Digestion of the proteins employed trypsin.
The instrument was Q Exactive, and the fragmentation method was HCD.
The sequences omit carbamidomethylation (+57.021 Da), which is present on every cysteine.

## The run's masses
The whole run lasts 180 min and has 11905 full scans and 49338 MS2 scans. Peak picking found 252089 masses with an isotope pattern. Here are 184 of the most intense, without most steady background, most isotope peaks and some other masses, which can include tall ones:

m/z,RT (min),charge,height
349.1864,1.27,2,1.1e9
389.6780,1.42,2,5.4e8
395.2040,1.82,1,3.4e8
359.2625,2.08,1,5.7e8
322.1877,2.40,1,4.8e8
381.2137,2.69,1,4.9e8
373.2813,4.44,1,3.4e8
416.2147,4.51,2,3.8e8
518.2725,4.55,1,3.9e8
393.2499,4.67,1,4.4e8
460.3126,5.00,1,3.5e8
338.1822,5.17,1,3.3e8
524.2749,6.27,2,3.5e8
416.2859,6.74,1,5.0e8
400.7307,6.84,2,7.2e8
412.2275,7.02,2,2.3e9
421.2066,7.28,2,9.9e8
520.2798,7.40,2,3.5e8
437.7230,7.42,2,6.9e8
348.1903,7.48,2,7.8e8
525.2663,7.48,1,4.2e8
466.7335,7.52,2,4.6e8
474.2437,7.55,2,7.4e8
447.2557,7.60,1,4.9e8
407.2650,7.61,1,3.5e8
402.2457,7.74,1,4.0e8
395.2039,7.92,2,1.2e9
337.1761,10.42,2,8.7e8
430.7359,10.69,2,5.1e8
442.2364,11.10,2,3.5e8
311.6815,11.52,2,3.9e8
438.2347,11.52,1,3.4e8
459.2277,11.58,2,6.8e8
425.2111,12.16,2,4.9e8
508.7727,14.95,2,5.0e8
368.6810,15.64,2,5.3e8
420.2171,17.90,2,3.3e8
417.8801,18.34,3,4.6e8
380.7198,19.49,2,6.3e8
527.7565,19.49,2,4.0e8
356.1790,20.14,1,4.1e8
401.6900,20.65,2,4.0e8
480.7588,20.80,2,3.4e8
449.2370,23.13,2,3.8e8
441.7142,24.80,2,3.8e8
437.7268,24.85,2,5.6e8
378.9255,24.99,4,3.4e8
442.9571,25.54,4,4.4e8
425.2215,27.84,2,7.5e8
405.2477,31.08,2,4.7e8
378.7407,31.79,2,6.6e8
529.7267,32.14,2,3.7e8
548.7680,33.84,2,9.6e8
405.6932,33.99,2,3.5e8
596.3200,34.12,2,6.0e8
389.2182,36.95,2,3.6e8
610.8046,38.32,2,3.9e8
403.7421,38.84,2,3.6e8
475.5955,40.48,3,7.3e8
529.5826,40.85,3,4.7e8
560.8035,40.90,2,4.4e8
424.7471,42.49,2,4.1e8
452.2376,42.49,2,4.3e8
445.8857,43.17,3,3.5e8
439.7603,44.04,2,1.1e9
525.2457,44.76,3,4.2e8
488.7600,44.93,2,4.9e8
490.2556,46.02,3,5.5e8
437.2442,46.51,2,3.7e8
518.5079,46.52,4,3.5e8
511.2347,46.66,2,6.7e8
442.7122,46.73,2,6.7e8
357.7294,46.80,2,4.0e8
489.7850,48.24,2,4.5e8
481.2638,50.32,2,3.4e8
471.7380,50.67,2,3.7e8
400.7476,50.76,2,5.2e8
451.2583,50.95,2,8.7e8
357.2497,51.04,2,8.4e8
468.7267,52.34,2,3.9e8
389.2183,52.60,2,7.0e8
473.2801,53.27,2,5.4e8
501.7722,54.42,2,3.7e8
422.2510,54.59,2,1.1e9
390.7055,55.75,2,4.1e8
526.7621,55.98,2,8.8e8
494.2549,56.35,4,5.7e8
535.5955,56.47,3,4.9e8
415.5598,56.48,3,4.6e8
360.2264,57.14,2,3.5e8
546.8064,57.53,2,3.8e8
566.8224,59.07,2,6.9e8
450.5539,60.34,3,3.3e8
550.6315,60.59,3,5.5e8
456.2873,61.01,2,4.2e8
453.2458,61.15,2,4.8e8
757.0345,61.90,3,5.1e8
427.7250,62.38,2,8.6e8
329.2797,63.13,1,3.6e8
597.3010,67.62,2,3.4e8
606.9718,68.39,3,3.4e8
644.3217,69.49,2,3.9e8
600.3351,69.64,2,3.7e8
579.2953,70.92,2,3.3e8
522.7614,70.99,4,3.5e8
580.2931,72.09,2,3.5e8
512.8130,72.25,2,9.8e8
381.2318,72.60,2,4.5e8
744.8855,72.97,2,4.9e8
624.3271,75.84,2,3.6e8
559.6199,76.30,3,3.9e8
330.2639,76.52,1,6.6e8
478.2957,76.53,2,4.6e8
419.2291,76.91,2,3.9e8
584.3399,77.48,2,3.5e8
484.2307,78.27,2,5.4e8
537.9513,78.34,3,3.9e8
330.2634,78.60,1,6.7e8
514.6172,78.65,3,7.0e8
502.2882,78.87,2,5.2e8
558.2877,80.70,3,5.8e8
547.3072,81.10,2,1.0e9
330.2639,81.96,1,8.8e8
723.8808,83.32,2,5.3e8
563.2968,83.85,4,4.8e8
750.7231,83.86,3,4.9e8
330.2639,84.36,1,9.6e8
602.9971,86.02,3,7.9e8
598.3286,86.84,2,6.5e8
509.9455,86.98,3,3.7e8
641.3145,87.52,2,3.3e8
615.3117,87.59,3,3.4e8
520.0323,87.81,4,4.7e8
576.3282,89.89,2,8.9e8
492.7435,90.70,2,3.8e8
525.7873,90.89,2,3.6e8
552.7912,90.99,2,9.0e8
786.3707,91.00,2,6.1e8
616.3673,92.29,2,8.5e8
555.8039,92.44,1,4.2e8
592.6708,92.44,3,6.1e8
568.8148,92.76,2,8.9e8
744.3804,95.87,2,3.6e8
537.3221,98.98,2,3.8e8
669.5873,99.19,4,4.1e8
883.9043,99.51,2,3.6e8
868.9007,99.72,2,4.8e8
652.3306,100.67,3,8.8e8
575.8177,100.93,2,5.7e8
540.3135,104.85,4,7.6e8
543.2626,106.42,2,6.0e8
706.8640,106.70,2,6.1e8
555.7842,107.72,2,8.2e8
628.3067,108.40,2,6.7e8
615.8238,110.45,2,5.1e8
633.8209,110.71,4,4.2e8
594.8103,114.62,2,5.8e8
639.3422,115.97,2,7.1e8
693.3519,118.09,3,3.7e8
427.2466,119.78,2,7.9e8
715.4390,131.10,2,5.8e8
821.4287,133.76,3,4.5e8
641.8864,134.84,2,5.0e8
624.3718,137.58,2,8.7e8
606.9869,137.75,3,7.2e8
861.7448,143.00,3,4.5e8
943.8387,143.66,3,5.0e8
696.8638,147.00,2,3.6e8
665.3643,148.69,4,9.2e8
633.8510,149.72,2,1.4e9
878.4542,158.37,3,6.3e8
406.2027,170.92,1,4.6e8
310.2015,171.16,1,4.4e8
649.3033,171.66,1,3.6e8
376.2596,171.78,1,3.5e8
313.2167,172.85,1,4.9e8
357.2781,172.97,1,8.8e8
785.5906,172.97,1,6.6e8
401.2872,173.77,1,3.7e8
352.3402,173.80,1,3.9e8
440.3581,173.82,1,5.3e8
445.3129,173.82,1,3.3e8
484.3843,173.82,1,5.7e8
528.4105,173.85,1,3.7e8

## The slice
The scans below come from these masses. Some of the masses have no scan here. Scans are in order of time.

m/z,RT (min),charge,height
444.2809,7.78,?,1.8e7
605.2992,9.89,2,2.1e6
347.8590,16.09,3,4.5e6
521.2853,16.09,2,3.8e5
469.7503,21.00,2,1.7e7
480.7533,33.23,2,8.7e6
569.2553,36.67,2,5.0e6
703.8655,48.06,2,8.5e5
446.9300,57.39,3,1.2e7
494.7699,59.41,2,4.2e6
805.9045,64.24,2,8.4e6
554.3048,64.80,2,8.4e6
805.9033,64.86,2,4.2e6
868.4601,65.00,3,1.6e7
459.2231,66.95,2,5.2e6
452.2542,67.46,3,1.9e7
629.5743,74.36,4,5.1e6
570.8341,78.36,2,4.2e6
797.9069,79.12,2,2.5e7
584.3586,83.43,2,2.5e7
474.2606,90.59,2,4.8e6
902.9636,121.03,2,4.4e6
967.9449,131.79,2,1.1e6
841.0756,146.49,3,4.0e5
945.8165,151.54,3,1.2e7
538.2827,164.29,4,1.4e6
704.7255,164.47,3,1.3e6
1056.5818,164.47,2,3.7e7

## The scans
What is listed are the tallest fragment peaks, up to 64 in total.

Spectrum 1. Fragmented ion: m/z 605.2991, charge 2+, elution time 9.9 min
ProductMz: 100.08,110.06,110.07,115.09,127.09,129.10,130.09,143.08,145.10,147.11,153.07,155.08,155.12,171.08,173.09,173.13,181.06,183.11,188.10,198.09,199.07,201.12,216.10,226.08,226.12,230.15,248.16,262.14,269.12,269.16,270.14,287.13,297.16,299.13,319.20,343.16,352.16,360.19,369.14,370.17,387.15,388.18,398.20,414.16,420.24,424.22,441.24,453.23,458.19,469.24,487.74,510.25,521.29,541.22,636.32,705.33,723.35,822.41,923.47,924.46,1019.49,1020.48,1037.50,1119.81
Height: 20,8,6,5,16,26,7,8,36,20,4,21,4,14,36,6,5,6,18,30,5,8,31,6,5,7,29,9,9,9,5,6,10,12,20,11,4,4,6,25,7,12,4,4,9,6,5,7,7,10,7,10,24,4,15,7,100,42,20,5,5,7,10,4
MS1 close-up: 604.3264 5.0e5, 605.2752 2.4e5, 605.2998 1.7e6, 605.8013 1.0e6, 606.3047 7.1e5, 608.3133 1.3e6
Top candidate: ATNTVSDTTTAK
Conf.: firm
Alternative assignments: n/a
Fragment ions: 129.10 is y1-H2O, 130.09 is y1-NH3, 145.10 is a2, 147.11 is y1, 155.08 is b2-H2O, 173.09 is b2, 188.10 is TN-CO internal, 198.09 is TN-H2O internal, 201.12 is y2-NH3, 216.10 is TN internal, 269.12 is b3-H2O, 287.13 is b3, 319.20 is y3, 360.19 is a4, 370.17 is b4-H2O, 388.18 is b4, 420.24 is y4, 453.23 is y9-H2O 2+, 469.24 is b5-H2O, 510.25 is y10-H2O 2+, 521.29 is y5, 636.32 is y6, 705.33 is y7-H2O, 723.35 is y7, 822.41 is y8, 1019.49 is y10-H2O, 1020.48 is y10-NH3, 1037.50 is y10

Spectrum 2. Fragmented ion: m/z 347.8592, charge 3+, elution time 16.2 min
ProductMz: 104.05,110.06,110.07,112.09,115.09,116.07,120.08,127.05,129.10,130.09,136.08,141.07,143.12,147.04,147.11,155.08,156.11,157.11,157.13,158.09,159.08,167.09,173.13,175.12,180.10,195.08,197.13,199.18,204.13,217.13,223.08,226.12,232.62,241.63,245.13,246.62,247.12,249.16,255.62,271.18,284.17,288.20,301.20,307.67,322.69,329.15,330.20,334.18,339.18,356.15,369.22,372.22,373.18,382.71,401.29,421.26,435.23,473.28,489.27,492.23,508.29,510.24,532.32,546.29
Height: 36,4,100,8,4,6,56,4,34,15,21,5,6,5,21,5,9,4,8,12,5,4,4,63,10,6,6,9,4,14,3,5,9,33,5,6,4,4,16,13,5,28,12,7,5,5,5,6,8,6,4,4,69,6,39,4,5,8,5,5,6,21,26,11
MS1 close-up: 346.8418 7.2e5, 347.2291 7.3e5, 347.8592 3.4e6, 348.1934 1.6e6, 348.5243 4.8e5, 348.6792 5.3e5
Top candidate: RTDHMIIR
Conf.: firm
Alternative assignments: n/a
Fragment ions: 104.05 is imm. M, 110.07 is imm. H, 112.09 is imm. R-NH3, 157.11 is y1-H2O, 158.09 is y1-NH3, 175.12 is y1, 217.13 is MI-CO internal, 245.13 is MI internal, 246.62 is b4-H2O 2+, 255.62 is b4 2+, 271.18 is y2-NH3, 288.20 is y2, 356.15 is b3-NH3, 373.18 is b3, 401.29 is y3, 492.23 is b4-H2O, 510.24 is b4, 532.32 is y4

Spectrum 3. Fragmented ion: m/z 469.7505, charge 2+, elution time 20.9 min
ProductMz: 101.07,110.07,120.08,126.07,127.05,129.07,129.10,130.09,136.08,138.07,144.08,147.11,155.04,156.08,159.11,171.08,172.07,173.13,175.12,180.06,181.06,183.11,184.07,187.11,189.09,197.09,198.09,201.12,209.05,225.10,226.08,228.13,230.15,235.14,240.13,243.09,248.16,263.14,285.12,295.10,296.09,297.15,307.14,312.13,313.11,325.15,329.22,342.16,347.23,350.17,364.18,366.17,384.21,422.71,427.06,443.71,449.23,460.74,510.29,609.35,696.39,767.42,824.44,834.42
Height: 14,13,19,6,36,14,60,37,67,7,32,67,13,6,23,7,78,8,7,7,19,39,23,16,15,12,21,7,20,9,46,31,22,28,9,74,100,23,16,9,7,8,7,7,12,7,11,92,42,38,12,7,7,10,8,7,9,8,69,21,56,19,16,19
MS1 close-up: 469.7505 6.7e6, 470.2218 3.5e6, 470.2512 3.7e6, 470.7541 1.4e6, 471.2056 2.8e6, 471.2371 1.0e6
Top candidate: NGASVYVTK
Conf.: firm
Alternative assignments: n/a
Fragment ions: 101.07 is GA-CO internal, 129.07 is GA internal, 129.10 is y1-H2O, 130.09 is y1-NH3, 136.08 is imm. Y, 144.08 is a2, 147.11 is y1, 155.04 is b2-NH3, 159.11 is SV-CO internal, 172.07 is b2, 173.13 is VT-CO internal, 183.11 is VT-H2O internal, 187.11 is SV internal, 201.12 is VT internal, 225.10 is b3-H2O, 226.08 is b3-NH3, 230.15 is y2-H2O, 235.14 is VY-CO internal, 248.16 is y2, 263.14 is VY internal, 312.13 is b4-H2O, 313.11 is b4-NH3, 329.22 is y3-H2O, 347.23 is y3, 350.17 is SVY internal, 364.18 is YVT internal, 384.21 is y7 2+, 449.23 is SVYV internal, 460.74 is precursor-H2O 2+, 510.29 is y4, 609.35 is y5, 696.39 is y6, 767.42 is y7, 824.44 is y8

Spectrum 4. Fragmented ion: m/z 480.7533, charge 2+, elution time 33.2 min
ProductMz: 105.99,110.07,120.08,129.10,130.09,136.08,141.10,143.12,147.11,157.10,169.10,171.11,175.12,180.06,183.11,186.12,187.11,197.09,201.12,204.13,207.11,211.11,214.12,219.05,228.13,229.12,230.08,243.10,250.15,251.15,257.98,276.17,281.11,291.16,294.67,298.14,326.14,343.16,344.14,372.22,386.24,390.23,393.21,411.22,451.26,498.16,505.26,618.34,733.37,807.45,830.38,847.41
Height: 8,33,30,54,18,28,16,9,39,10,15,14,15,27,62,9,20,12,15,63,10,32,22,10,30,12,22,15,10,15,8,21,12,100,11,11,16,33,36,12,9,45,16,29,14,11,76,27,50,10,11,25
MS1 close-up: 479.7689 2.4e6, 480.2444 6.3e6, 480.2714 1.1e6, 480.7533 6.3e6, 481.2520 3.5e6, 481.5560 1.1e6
Top candidate: LNDIDVSGK
Conf.: firm
Alternative assignments: n/a
Fragment ions: 129.10 is y1-H2O, 130.09 is y1-NH3, 147.11 is y1, 186.12 is y2-H2O, 187.11 is y2-NH3, 201.12 is DI-CO internal, 204.13 is y2, 211.11 is b2-NH3, 228.13 is b2, 229.12 is DI internal, 230.08 is ND internal, 291.16 is y3, 326.14 is b3-NH3, 343.16 is b3, 344.14 is DID internal, 372.22 is y4-H2O, 390.23 is y4, 505.26 is y5, 618.34 is y6, 733.37 is y7, 830.38 is y8-NH3, 847.41 is y8

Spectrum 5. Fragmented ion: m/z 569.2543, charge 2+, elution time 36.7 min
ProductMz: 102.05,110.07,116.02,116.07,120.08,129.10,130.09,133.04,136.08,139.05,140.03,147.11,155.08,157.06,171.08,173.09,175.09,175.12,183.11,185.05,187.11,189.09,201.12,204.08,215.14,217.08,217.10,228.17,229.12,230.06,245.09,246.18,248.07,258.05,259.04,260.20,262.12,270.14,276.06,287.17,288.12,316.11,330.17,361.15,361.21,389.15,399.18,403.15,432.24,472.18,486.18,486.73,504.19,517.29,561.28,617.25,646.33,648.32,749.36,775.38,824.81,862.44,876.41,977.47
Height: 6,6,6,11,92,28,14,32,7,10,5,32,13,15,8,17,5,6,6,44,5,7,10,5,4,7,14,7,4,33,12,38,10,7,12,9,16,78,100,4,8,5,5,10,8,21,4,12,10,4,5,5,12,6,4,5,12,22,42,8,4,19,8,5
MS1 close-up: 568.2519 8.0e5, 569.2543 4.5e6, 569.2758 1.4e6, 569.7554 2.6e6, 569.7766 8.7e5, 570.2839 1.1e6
Top candidate: CDITSEADVK
Conf.: firm
Alternative assignments: n/a
Fragment ions: 102.05 is imm. E, 129.10 is y1-H2O, 130.09 is y1-NH3, 133.04 is a1, 147.11 is y1, 228.17 is y2-H2O, 246.18 is y2, 248.07 is a2, 258.05 is b2-H2O, 276.06 is b2, 288.12 is SEA internal, 316.11 is EAD internal, 330.17 is DIT internal, 361.15 is a3, 361.21 is y3, 389.15 is b3, 403.15 is SEAD internal, 432.24 is y4, 472.18 is b4-H2O, 648.32 is y6, 749.36 is y7, 862.44 is y8, 977.47 is y9

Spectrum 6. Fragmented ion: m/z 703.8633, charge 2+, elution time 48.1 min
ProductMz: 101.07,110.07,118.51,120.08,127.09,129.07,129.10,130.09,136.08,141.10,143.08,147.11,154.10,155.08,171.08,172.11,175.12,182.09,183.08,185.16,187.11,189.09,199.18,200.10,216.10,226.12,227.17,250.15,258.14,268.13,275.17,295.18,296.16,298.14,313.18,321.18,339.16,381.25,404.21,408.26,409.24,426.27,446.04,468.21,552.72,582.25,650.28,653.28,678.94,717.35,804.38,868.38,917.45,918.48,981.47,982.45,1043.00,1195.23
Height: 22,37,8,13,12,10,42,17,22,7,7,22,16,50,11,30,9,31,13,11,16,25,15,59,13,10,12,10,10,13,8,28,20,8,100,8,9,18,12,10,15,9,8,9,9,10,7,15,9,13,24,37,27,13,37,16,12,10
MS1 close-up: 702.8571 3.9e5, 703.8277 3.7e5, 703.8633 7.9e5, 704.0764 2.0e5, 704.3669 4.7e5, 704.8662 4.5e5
Top candidate: QALILSQANM(ox)SSK
Conf.: firm
Alternative assignments: n/a
Fragment ions: 101.07 is a1, 129.10 is y1-H2O, 130.09 is y1-NH3, 147.11 is y1, 172.11 is a2, 182.09 is b2-H2O, 183.08 is b2-NH3, 199.18 is LI-CO internal, 200.10 is b2, 216.10 is SQ internal, 227.17 is LI internal, 295.18 is b3-H2O, 296.16 is b3-NH3, 313.18 is b3, 321.18 is y3, 404.21 is y4-CH4SO, 408.26 is b4-H2O, 409.24 is b4-NH3, 426.27 is b4, 468.21 is y4, 582.25 is y5, 653.28 is y6, 717.35 is y7-CH4SO, 804.38 is y8-CH4SO, 868.38 is y8, 981.47 is y9

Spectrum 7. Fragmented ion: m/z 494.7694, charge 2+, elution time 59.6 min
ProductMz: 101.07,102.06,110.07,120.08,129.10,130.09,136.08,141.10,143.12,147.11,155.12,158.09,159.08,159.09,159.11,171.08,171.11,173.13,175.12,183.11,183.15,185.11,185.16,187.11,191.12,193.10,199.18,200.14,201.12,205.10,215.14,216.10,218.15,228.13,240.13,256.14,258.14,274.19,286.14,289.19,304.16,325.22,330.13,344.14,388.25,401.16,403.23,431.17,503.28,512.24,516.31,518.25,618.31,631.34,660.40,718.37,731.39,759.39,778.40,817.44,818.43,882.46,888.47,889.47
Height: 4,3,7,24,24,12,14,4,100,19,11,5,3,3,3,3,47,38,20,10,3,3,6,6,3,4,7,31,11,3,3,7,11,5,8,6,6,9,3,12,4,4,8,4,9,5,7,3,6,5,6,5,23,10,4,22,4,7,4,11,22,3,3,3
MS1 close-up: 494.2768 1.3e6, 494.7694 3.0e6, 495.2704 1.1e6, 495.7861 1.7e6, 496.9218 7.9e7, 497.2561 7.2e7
Top candidate: GLSIDDVAAK
Conf.: firm
Alternative assignments: n/a
Fragment ions: 129.10 is y1-H2O, 130.09 is y1-NH3, 143.12 is a2, 147.11 is y1, 171.11 is b2, 200.14 is y2-H2O, 201.12 is y2-NH3, 218.15 is y2, 240.13 is b3-H2O, 258.14 is b3, 286.14 is DVA internal, 289.19 is y3, 330.13 is DDV internal, 344.14 is IDD internal, 388.25 is y4, 401.16 is DDVA internal, 431.17 is SIDD internal, 503.28 is y5, 618.31 is y6, 731.39 is y7, 818.43 is y8

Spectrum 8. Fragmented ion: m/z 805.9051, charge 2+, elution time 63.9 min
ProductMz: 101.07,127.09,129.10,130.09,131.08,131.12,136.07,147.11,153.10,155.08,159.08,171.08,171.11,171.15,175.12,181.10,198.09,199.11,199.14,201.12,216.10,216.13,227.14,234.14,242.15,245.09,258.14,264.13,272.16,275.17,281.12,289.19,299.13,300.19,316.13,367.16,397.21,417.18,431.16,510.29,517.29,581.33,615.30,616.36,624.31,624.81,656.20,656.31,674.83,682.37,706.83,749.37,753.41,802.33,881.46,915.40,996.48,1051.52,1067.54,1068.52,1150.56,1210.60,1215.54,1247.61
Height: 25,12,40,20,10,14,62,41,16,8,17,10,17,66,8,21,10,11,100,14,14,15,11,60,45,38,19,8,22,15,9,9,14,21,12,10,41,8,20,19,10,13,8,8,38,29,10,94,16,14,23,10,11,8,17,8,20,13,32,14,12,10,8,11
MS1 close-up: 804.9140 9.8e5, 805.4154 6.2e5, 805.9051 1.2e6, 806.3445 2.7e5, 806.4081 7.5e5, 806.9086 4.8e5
Top candidate: VVTPM(ox)ADQATALYSK
Conf.: firm
Alternative assignments: n/a
Fragment ions: 101.07 is imm. Q, 129.10 is y1-H2O, 130.09 is y1-NH3, 136.07 is imm. Y, 147.11 is y1, 171.11 is TP-CO internal, 171.15 is a2, 181.10 is TP-H2O internal, 199.11 is TP internal, 199.14 is b2, 201.12 is VT internal, 216.13 is y2-H2O, 234.14 is y2, 245.09 is PM(ox) internal, 300.19 is b3, 316.13 is PM(ox)A internal, 397.21 is y3, 417.18 is TPM(ox)A internal, 431.16 is PM(ox)AD internal, 510.29 is y4, 581.33 is y5, 615.30 is b6, 624.31 is y12-CH4SO 2+, 656.31 is y12 2+, 674.83 is y13-CH4SO 2+, 682.37 is y6, 706.83 is y13 2+, 753.41 is y7, 881.46 is y8, 996.48 is y9, 1067.54 is y10, 1150.56 is y11-CH4SO

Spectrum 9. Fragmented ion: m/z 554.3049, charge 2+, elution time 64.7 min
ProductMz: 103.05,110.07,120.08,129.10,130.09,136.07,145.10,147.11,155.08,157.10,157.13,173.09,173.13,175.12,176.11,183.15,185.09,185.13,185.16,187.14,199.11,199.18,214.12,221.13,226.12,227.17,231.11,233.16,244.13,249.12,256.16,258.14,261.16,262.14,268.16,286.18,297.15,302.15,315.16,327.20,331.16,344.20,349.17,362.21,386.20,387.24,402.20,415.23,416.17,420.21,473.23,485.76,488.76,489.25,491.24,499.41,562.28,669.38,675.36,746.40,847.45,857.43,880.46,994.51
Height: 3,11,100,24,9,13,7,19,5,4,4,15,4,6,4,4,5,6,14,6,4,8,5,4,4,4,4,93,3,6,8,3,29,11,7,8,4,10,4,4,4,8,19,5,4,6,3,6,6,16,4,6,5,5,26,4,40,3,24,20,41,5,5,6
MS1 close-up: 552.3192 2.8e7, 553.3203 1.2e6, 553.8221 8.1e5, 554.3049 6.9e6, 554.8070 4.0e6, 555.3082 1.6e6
Top candidate: LFTAIAAASDK
Conf.: firm
Alternative assignments: n/a
Fragment ions: 120.08 is imm. F, 129.10 is y1-H2O, 130.09 is y1-NH3, 145.10 is TA-CO internal, 147.11 is y1, 155.08 is TA-H2O internal, 157.13 is AI-CO internal, 173.09 is TA internal, 185.13 is AI internal, 214.12 is AAA internal, 221.13 is FT-CO internal, 231.11 is FT-H2O internal, 233.16 is a2, 244.13 is y2-H2O, 249.12 is FT internal, 256.16 is AIA internal, 261.16 is b2, 262.14 is y2, 268.16 is TAI-H2O internal, 286.18 is TAI internal, 327.20 is AIAA internal, 331.16 is y3-H2O, 344.20 is b3-H2O, 349.17 is y3, 362.21 is b3, 402.20 is y4-H2O, 415.23 is b4-H2O, 420.21 is y4, 473.23 is y5-H2O, 488.76 is y10-H2O 2+, 491.24 is y5, 562.28 is y6, 675.36 is y7, 746.40 is y8, 847.45 is y9, 994.51 is y10

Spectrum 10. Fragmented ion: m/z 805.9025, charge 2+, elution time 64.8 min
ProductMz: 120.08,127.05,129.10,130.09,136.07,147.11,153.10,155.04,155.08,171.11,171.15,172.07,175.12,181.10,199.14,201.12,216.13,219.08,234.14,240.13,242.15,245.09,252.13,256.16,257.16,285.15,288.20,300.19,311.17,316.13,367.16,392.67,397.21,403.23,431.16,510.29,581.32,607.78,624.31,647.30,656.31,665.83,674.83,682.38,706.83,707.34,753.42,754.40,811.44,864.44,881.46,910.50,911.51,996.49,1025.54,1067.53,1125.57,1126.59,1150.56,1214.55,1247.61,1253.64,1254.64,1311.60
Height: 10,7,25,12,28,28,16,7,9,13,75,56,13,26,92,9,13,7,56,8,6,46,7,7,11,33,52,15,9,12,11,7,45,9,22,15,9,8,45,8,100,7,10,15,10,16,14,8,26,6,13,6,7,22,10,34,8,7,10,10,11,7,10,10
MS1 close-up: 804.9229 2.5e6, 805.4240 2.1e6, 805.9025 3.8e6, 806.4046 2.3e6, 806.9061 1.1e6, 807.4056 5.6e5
Same precursor as scan 8. Shared peaks include scan 8's y5, y6, y7, y8, y9, y10, y12 2+ and y13 2+.
Top candidate: VVTPM(ox)ADQATALYSK
Conf.: firm
Alternative assignments: n/a
Fragment ions: 129.10 is y1-H2O, 130.09 is y1-NH3, 136.07 is imm. Y, 147.11 is y1, 171.15 is a2, 199.14 is b2, 201.12 is VT internal, 216.13 is y2-H2O, 219.08 is M(ox)A internal, 234.14 is y2, 245.09 is PM(ox) internal, 300.19 is b3, 316.13 is PM(ox)A internal, 397.21 is y3, 431.16 is PM(ox)AD internal, 510.29 is y4, 581.32 is y5, 607.78 is y11 2+, 624.31 is y12-CH4SO 2+, 647.30 is y12-H2O 2+, 656.31 is y12 2+, 682.38 is y6, 706.83 is y13 2+, 707.34 is y13 2+ 13C, 753.42 is y7, 864.44 is y8-NH3, 881.46 is y8, 996.49 is y9, 1067.53 is y10, 1214.55 is y11
Likely interfering peptide: GNLAGATNVGTLHDLR/2 at m/z 804.93, with 172.07 is b2, 175.12 is y1, 285.15 is b3, 288.20 is y2, 403.23 is y3, 811.44 is y7, 910.50 is y8

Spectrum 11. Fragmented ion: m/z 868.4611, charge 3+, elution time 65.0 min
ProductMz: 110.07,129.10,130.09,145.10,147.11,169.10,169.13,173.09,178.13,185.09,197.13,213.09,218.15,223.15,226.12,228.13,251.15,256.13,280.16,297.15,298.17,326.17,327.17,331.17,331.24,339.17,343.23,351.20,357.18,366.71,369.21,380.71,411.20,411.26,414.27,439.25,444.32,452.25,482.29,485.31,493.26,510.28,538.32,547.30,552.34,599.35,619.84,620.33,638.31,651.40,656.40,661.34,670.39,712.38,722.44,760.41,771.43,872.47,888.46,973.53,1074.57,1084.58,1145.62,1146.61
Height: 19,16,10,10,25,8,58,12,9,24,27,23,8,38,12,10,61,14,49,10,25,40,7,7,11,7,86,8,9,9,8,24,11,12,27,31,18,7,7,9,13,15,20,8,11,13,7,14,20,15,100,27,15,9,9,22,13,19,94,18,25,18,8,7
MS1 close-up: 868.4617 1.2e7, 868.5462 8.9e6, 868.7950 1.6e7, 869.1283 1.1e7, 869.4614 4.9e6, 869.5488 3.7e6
Top candidate: HLPQANVQPVTATTATTTTANAAPVK
Conf.: firm
Alternative assignments: n/a
Fragment ions: 110.07 is imm. H, 129.10 is y1-H2O, 130.09 is y1-NH3, 145.10 is TA-CO internal, 147.11 is y1, 169.10 is AP internal, 169.13 is PV-CO internal, 173.09 is TA internal, 197.13 is PV internal, 223.15 is a2, 226.12 is PQ internal, 228.13 is VQ internal, 251.15 is b2, 280.16 is PVT-H2O internal, 297.15 is PQA internal, 298.17 is PVT internal, 331.17 is b6 2+, 343.23 is y3, 369.21 is PVTA internal, 380.71 is b7 2+, 411.20 is PQAN internal, 414.27 is y4, 485.31 is y5, 493.26 is b9 2+, 547.30 is b5, 599.35 is y6, 619.84 is b12-H2O 2+, 620.33 is b12-NH3 2+, 661.34 is b6, 670.39 is y7, 760.41 is b7, 771.43 is y8, 872.47 is y9, 888.46 is b8, 973.53 is y10, 1074.57 is y11, 1084.58 is b10, 1145.62 is y12

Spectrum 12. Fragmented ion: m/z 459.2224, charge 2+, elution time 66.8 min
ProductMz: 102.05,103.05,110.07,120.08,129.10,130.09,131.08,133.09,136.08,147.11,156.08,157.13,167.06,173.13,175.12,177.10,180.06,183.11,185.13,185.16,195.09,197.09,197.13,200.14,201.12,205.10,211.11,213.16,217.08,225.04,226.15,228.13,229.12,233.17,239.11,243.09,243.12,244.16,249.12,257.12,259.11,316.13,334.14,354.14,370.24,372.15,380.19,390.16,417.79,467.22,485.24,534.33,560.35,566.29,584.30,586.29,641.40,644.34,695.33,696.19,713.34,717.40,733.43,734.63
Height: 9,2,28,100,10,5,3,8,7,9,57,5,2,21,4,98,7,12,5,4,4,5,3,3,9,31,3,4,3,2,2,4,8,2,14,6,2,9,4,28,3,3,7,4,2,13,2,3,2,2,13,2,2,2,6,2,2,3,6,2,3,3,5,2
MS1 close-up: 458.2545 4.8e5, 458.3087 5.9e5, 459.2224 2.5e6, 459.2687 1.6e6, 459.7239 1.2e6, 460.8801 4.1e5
Top candidate: GFEVLDTH
Conf.: firm
Alternative assignments: n/a
Fragment ions: 102.05 is imm. E, 110.07 is imm. H, 120.08 is imm. F, 156.08 is y1, 177.10 is a2, 185.16 is VL-CO internal, 201.12 is EV-CO internal, 205.10 is b2, 211.11 is EV-H2O internal, 213.16 is VL internal, 217.08 is DT internal, 229.12 is EV internal, 239.11 is y2-H2O, 243.12 is y4 2+, 257.12 is y2, 316.13 is b3-H2O, 334.14 is b3, 354.14 is y3-H2O, 372.15 is y3, 467.22 is y4-H2O, 485.24 is y4, 566.29 is y5-H2O, 584.30 is y5, 695.33 is y6-H2O, 713.34 is y6

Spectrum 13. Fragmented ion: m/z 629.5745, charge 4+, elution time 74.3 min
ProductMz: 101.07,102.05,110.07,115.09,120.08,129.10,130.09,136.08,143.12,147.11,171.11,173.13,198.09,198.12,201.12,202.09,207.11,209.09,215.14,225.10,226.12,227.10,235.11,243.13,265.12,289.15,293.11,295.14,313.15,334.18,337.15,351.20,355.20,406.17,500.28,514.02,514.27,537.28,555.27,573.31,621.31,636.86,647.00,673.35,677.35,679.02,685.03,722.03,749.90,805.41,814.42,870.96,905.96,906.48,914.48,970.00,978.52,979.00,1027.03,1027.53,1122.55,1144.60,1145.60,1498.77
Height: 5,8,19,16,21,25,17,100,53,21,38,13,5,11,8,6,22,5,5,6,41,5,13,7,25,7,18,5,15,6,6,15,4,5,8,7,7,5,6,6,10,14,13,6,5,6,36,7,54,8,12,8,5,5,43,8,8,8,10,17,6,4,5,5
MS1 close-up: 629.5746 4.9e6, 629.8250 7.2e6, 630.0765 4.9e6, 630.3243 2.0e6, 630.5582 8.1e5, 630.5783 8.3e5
Top candidate: VAYEPQSLEPEKPRENPSIGFK
Conf.: firm
Alternative assignments: n/a
Fragment ions: 101.07 is imm. Q, 102.05 is imm. E, 120.08 is imm. F, 129.10 is y1-H2O, 130.09 is y1-NH3, 136.08 is imm. Y, 143.12 is a2, 147.11 is y1, 171.11 is b2, 173.13 is SL-CO internal, 198.12 is PQ-CO internal, 201.12 is SL internal, 207.11 is AY-CO internal, 209.09 is EP-H2O internal, 215.14 is LE-CO internal, 226.12 is PQ internal, 227.10 is EP internal, 235.11 is AY internal, 243.13 is LE internal, 265.12 is YE-CO internal, 293.11 is YE internal, 295.14 is PQS-H2O internal, 313.15 is PQS internal, 334.18 is b3, 351.20 is y3, 355.20 is PEK internal, 500.28 is y13 3+, 555.27 is PQSLE internal, 636.86 is y11 2+, 677.35 is b12-H2O 2+, 685.03 is y18 3+, 749.90 is y13 2+, 805.41 is y14-H2O 2+, 814.42 is y14 2+, 870.96 is y15 2+, 905.96 is y16-NH3 2+, 914.48 is y16 2+, 970.00 is y17-NH3 2+, 978.52 is y17 2+, 1027.03 is y18 2+, 1027.53 is y18 2+ 13C, 1144.60 is y10, 1145.60 is y10 13C, 1498.77 is y13

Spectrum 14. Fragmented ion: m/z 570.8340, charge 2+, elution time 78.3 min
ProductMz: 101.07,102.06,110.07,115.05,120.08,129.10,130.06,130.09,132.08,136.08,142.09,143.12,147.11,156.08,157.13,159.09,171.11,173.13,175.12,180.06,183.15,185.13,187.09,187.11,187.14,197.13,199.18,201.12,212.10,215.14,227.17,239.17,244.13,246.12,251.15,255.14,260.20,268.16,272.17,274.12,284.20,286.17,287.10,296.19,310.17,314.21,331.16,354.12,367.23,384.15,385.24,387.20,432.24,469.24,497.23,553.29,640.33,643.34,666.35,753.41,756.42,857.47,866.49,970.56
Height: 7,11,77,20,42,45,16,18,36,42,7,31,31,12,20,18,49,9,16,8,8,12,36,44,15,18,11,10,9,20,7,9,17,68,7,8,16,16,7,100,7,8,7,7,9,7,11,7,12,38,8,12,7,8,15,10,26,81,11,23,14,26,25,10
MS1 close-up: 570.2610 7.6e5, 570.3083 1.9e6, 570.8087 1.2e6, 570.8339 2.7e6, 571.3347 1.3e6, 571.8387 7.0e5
Top candidate: VAITLPNGDIK
Conf.: firm
Alternative assignments: n/a
Fragment ions: 129.10 is y1-H2O, 130.09 is y1-NH3, 143.12 is a2, 147.11 is y1, 171.11 is b2, 260.20 is y2, 268.16 is AIT-H2O internal, 284.20 is b3, 286.17 is AIT internal, 287.10 is NGD internal, 367.23 is b4-H2O, 384.15 is PNGD internal, 385.24 is b4, 432.24 is y4, 643.34 is y6, 756.42 is y7, 857.47 is y8, 970.56 is y9

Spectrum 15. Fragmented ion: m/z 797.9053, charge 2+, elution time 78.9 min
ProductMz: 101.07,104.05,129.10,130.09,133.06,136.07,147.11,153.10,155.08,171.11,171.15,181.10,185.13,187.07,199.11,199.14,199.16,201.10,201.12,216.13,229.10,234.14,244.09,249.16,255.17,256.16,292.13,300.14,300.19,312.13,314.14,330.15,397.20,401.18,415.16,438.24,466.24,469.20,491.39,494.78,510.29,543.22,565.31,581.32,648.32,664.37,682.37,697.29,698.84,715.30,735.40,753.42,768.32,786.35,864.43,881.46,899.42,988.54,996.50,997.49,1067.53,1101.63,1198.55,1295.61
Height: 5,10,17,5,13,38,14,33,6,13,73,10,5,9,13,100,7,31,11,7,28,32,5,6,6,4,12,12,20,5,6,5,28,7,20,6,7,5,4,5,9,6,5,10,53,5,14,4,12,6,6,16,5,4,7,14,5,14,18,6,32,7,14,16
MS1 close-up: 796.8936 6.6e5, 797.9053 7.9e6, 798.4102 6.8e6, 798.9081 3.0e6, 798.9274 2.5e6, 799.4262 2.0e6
Against scan 10, this peptide measures about 15.99 Da lighter. Shared peaks include that scan's y3, y4, y5, y6, y7, y8, y9 and y10. Moved by the same mass, divided by the ion's charge: scan 10's y11 to 1198.55, y12 2+ to 648.32, y13 2+ to 698.84.
Top candidate: VVTPMADQATALYSK
Conf.: firm
Alternative assignments: n/a
Fragment ions: 101.07 is imm. Q, 104.05 is imm. M, 129.10 is y1-H2O, 130.09 is y1-NH3, 136.07 is imm. Y, 147.11 is y1, 171.11 is TP-CO internal, 171.15 is a2, 181.10 is TP-H2O internal, 185.13 is AL internal, 187.07 is AD internal, 199.11 is TP internal, 199.14 is b2, 201.10 is PM-CO internal, 201.12 is VT internal, 216.13 is y2-H2O, 229.10 is PM internal, 234.14 is y2, 244.09 is DQ internal, 300.14 is PMA internal, 300.19 is b3, 397.20 is y3, 401.18 is TPMA internal, 415.16 is PMAD internal, 510.29 is y4, 543.22 is PMADQ internal, 581.32 is y5, 648.32 is y12 2+, 664.37 is y6-H2O, 682.37 is y6, 698.84 is y13 2+, 735.40 is y7-H2O, 753.42 is y7, 864.43 is y8-NH3, 881.46 is y8, 996.50 is y9, 1067.53 is y10, 1198.55 is y11, 1295.61 is y12

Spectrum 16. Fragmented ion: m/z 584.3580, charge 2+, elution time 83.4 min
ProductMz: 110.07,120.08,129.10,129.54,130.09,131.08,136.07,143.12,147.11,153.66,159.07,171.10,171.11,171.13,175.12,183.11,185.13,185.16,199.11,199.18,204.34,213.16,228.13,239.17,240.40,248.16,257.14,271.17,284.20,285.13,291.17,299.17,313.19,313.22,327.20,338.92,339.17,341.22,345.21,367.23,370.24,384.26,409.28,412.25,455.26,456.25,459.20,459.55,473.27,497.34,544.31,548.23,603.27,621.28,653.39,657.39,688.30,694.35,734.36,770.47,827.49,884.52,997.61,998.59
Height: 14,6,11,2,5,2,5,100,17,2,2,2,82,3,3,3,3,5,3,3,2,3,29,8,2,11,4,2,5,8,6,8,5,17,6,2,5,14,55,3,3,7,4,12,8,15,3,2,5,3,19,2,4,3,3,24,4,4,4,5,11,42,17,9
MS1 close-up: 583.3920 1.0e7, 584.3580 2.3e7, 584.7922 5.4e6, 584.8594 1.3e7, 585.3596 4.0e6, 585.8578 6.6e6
Top candidate: AVLGGLLAQPTK
Conf.: firm
Alternative assignments: n/a
Fragment ions: 129.10 is y1-H2O, 130.09 is y1-NH3, 143.12 is a2, 147.11 is y1, 171.11 is b2, 185.13 is LA internal, 185.16 is VL-CO internal, 199.11 is PT internal, 213.16 is VL internal, 228.13 is LGG internal, 248.16 is y2, 284.20 is b3, 313.19 is LAQ internal, 313.22 is a4, 327.20 is y3-H2O, 341.22 is b4, 345.21 is y3, 455.26 is y4-H2O, 456.25 is y4-NH3, 473.27 is y4, 544.31 is y5, 657.39 is y6, 770.47 is y7, 827.49 is y8, 884.52 is y9, 997.61 is y10

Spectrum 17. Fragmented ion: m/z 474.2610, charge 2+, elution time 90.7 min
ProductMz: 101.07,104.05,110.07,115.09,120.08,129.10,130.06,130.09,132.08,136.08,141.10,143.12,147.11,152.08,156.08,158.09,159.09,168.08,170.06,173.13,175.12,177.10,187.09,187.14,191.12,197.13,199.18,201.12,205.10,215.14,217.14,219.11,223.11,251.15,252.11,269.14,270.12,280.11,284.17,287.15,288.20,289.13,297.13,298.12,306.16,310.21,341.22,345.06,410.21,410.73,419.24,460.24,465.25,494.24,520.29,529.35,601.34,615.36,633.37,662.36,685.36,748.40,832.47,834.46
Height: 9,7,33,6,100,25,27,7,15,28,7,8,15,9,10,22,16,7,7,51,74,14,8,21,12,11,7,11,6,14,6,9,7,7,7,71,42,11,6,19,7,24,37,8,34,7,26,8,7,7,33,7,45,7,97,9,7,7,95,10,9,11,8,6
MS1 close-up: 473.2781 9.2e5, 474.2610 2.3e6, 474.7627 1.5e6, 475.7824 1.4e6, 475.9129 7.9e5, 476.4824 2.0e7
Top candidate: QWLTIMR
Conf.: good
Alternative assignments: n/a
Fragment ions: 101.07 is a1, 104.05 is imm. M, 158.09 is y1-NH3, 159.09 is imm. W, 175.12 is y1, 187.14 is LT-CO internal, 197.13 is LT-H2O internal, 215.14 is LT internal, 287.15 is a2, 289.13 is y2-NH3, 297.13 is b2-H2O, 298.12 is b2-NH3, 306.16 is y2, 410.21 is b3-H2O, 419.24 is y3, 465.25 is precursor-H2O 2+, 520.29 is y4, 615.36 is y5-H2O, 633.37 is y5

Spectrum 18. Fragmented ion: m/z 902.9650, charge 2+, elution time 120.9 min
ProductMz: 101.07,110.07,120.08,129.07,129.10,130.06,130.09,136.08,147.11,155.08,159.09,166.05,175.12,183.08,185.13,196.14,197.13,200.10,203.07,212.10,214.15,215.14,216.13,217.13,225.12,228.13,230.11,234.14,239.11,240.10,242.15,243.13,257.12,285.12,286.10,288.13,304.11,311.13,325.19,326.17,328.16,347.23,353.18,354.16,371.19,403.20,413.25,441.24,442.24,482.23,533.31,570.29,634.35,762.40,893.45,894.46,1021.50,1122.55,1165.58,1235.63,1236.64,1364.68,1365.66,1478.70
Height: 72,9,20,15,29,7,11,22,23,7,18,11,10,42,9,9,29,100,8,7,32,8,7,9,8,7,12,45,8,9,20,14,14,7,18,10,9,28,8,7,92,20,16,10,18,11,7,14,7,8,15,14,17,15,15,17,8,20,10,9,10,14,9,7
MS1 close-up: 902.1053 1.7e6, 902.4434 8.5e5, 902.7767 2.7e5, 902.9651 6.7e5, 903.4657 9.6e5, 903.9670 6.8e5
Top candidate: AQQIEITQMQTWLSK
Conf.: firm
Alternative assignments: n/a
Fragment ions: 101.07 is imm. Q, 129.10 is y1-H2O, 130.09 is y1-NH3, 147.11 is y1, 159.09 is imm. W, 183.08 is b2-NH3, 197.13 is IT-H2O internal, 200.10 is b2, 212.10 is TQ-H2O internal, 214.15 is QI-CO internal, 215.14 is IT internal, 216.13 is y2-H2O, 225.12 is IE-H2O internal, 230.11 is TQ internal, 234.14 is y2, 242.15 is QI internal, 243.13 is IE internal, 257.12 is QQ internal, 288.13 is TW internal, 311.13 is b3-NH3, 328.16 is b3, 347.23 is y3, 353.18 is QIE-H2O internal, 371.19 is QIE internal, 413.25 is a4, 441.24 is b4, 533.31 is y4, 570.29 is b5, 634.35 is y5, 762.40 is y6, 893.45 is y7, 894.46 is precursor-NH3 2+, 1021.50 is y8, 1122.55 is y9, 1235.63 is y10, 1236.64 is y10 13C, 1364.68 is y11

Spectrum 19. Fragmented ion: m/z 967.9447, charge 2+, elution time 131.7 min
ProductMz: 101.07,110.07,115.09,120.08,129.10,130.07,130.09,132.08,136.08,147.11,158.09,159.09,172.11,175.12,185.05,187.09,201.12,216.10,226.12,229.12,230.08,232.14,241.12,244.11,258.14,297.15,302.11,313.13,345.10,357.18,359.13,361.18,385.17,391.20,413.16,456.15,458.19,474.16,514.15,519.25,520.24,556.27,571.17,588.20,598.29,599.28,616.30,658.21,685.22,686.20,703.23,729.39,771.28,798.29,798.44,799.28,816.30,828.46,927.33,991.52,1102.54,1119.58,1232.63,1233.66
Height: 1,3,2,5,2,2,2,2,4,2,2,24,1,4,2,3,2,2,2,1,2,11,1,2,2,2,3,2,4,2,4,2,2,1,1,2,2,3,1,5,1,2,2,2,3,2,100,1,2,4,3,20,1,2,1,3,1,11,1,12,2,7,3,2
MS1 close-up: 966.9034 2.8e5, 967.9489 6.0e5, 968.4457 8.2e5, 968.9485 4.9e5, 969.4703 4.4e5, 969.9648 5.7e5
Top candidate: DGWDNDLQYVIPGTEGR
Conf.: firm
Alternative assignments: n/a
Fragment ions: 101.07 is imm. Q, 136.08 is imm. Y, 158.09 is y1-NH3, 159.09 is imm. W, 175.12 is y1, 201.12 is DL-CO internal, 229.12 is DL internal, 230.08 is DN internal, 232.14 is y2, 244.11 is GW internal, 302.11 is WD internal, 345.10 is DND internal, 357.18 is DLQ internal, 359.13 is b3, 361.18 is y3, 385.17 is PGTE internal, 391.20 is QYV internal, 456.15 is b4-H2O, 458.19 is DNDL internal, 474.16 is b4, 519.25 is y5, 571.17 is b5-NH3, 588.20 is b5, 598.29 is y6-H2O, 599.28 is y6-NH3, 616.30 is y6, 685.22 is b6-H2O, 686.20 is b6-NH3, 703.23 is b6, 729.39 is y7, 798.29 is b7-H2O, 799.28 is b7-NH3, 828.46 is y8, 991.52 is y9, 1102.54 is y10-NH3, 1119.58 is y10

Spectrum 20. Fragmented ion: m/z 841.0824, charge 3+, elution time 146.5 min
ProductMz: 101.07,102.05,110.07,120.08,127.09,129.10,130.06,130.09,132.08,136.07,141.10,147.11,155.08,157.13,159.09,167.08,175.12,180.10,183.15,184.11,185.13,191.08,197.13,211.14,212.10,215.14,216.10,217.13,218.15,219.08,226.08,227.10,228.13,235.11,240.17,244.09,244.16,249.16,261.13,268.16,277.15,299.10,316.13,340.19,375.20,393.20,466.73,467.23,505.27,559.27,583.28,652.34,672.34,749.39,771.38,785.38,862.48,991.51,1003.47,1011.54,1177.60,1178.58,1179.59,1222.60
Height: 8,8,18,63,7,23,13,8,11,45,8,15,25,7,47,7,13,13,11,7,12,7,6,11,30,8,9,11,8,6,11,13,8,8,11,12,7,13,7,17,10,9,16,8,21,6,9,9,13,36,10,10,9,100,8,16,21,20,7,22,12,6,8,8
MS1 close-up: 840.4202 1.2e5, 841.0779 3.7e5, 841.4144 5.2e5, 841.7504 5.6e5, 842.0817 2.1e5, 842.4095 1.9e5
Top candidate: IM(ox)GCSGLVNEPGLWELPFGTTAR
Conf.: good
Alternative assignments: n/a
Fragment ions: 102.05 is imm. E, 120.08 is imm. F, 159.09 is imm. W, 175.12 is y1, 197.13 is b2-CH4SO, 261.13 is b2, 268.16 is PGL internal, 340.19 is ELP internal, 375.20 is y7 2+, 505.27 is y5, 583.28 is PGLWE internal, 652.34 is y6, 749.39 is y7, 862.48 is y8, 991.51 is y9, 1177.60 is y10

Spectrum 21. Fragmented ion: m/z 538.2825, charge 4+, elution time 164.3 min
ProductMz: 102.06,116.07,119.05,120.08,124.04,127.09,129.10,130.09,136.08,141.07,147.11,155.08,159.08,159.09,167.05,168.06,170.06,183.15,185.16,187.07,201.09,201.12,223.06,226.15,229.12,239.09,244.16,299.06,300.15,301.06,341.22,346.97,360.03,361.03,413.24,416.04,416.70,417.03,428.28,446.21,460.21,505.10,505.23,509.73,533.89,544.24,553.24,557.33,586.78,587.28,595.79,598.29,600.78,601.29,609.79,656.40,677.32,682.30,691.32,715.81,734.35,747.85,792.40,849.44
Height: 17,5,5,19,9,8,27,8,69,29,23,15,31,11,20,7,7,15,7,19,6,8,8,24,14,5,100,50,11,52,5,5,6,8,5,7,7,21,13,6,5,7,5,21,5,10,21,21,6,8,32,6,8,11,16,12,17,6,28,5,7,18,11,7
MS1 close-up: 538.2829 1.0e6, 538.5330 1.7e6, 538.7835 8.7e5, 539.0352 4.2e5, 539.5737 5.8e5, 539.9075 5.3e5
Top candidate: GEIGPIANLDSLYLVEALPK, carrying a calcium ion in place of two protons (+37.947 Da) at an undetermined site
Conf.: tentative
Alternative assignments: n/a
Fragment ions: 102.06 is imm. E, 129.10 is y1-H2O, 130.09 is y1-NH3, 136.08 is imm. Y, 147.11 is y1, 159.08 is a2, 187.07 is b2, 226.15 is y2-H2O, 244.16 is y2, 300.15 is b3, 428.28 is y4, 557.33 is y5, 656.40 is y6, 792.40 is y14 2+

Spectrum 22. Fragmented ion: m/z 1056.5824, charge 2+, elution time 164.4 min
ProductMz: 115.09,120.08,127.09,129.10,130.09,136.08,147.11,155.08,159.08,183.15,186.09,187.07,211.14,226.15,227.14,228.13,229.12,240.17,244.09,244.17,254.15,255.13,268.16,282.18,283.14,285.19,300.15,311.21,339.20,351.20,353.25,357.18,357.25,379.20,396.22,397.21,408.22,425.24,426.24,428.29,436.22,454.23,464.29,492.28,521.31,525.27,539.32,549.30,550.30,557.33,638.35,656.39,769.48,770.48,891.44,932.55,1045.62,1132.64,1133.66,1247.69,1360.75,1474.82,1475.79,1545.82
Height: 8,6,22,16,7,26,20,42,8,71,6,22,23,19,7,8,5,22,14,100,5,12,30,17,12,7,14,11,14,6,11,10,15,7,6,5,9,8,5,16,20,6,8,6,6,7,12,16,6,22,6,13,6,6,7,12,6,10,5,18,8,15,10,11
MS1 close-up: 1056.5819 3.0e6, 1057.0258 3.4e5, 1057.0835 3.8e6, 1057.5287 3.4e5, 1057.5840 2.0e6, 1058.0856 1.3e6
Top candidate: GEIGPIANLDSLYLVEALPK
Conf.: firm
Alternative assignments: n/a
Fragment ions: 127.09 is GP-CO internal, 129.10 is y1-H2O, 130.09 is y1-NH3, 136.08 is imm. Y, 147.11 is y1, 155.08 is GP internal, 159.08 is a2, 183.15 is PI-CO internal, 186.09 is AN internal, 187.07 is b2, 211.14 is PI internal, 226.15 is y2-H2O, 227.14 is y2-NH3, 228.13 is NL internal, 229.12 is LD internal, 244.17 is y2, 268.16 is IGP internal, 282.18 is PIA internal, 300.15 is b3, 339.20 is GPIA internal, 357.18 is b4, 357.25 is y3, 396.22 is PIAN internal, 426.24 is a5, 428.29 is y4, 436.22 is b5-H2O, 454.23 is b5, 539.32 is y5-H2O, 549.30 is b6-H2O, 557.33 is y5, 638.35 is b7, 656.39 is y6, 769.48 is y7, 932.55 is y8, 1045.62 is y9, 1247.69 is y11, 1474.82 is y13

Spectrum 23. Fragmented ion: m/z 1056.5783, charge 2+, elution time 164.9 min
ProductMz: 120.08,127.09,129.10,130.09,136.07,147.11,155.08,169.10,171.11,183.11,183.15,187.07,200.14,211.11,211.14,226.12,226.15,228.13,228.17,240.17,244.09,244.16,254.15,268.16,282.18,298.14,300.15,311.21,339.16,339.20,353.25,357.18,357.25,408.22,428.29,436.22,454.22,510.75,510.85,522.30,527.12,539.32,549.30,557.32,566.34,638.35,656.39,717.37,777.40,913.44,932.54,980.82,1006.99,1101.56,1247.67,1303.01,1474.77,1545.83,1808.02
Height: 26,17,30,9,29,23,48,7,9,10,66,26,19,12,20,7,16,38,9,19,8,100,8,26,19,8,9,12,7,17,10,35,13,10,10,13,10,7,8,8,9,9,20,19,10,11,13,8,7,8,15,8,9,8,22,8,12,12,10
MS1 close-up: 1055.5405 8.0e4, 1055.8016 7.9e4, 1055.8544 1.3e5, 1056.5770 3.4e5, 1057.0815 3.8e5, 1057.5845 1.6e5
The same precursor as scan 22. The peaks in common include scan 22's y1, y2, y3, y4, y5, y6, y8 and y11.
Top candidate: GEIGPIANLDSLYLVEALPK
Conf.: firm
Alternative assignments: n/a
Fragment ions: 127.09 is GP-CO internal, 129.10 is y1-H2O, 130.09 is y1-NH3, 136.07 is imm. Y, 147.11 is y1, 155.08 is GP internal, 171.11 is IG internal, 183.15 is PI-CO internal, 187.07 is b2, 200.14 is NL-CO internal, 211.14 is PI internal, 226.15 is y2-H2O, 228.13 is NL internal, 244.16 is y2, 268.16 is IGP internal, 282.18 is PIA internal, 300.15 is b3, 339.16 is b4-H2O, 339.20 is GPIA internal, 357.18 is b4, 357.25 is y3, 428.29 is y4, 436.22 is b5-H2O, 454.22 is b5, 539.32 is y5-H2O, 549.30 is b6-H2O, 557.32 is y5, 638.35 is b7, 656.39 is y6, 932.54 is y8, 1247.67 is y11, 1545.83 is y14

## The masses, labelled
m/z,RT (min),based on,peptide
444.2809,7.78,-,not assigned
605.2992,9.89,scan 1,ATNTVSDTTTAK
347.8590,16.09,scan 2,RTDHMIIR
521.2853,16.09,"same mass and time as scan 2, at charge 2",RTDHMIIR
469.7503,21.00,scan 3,NGASVYVTK
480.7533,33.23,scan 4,LNDIDVSGK
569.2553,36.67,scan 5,CDITSEADVK
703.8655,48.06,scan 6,QALILSQANM(ox)SSK
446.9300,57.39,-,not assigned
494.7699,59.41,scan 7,GLSIDDVAAK
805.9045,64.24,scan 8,VVTPM(ox)ADQATALYSK
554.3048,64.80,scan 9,LFTAIAAASDK
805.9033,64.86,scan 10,VVTPM(ox)ADQATALYSK
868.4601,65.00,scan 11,HLPQANVQPVTATTATTTTANAAPVK
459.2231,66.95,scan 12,GFEVLDTH
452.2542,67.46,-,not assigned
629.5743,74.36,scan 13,VAYEPQSLEPEKPRENPSIGFK
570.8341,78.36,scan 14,VAITLPNGDIK
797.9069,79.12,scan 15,VVTPMADQATALYSK
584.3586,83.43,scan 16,AVLGGLLAQPTK
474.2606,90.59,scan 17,QWLTIMR
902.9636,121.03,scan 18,AQQIEITQMQTWLSK
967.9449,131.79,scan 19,DGWDNDLQYVIPGTEGR
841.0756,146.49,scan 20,IM(ox)GCSGLVNEPGLWELPFGTTAR
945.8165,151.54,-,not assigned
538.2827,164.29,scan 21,"GEIGPIANLDSLYLVEALPK and a calcium ion in place of two protons (+37.947 Da), position not fixed by the fragments (only a guess)"
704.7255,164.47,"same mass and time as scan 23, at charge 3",GEIGPIANLDSLYLVEALPK
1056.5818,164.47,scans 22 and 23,GEIGPIANLDSLYLVEALPK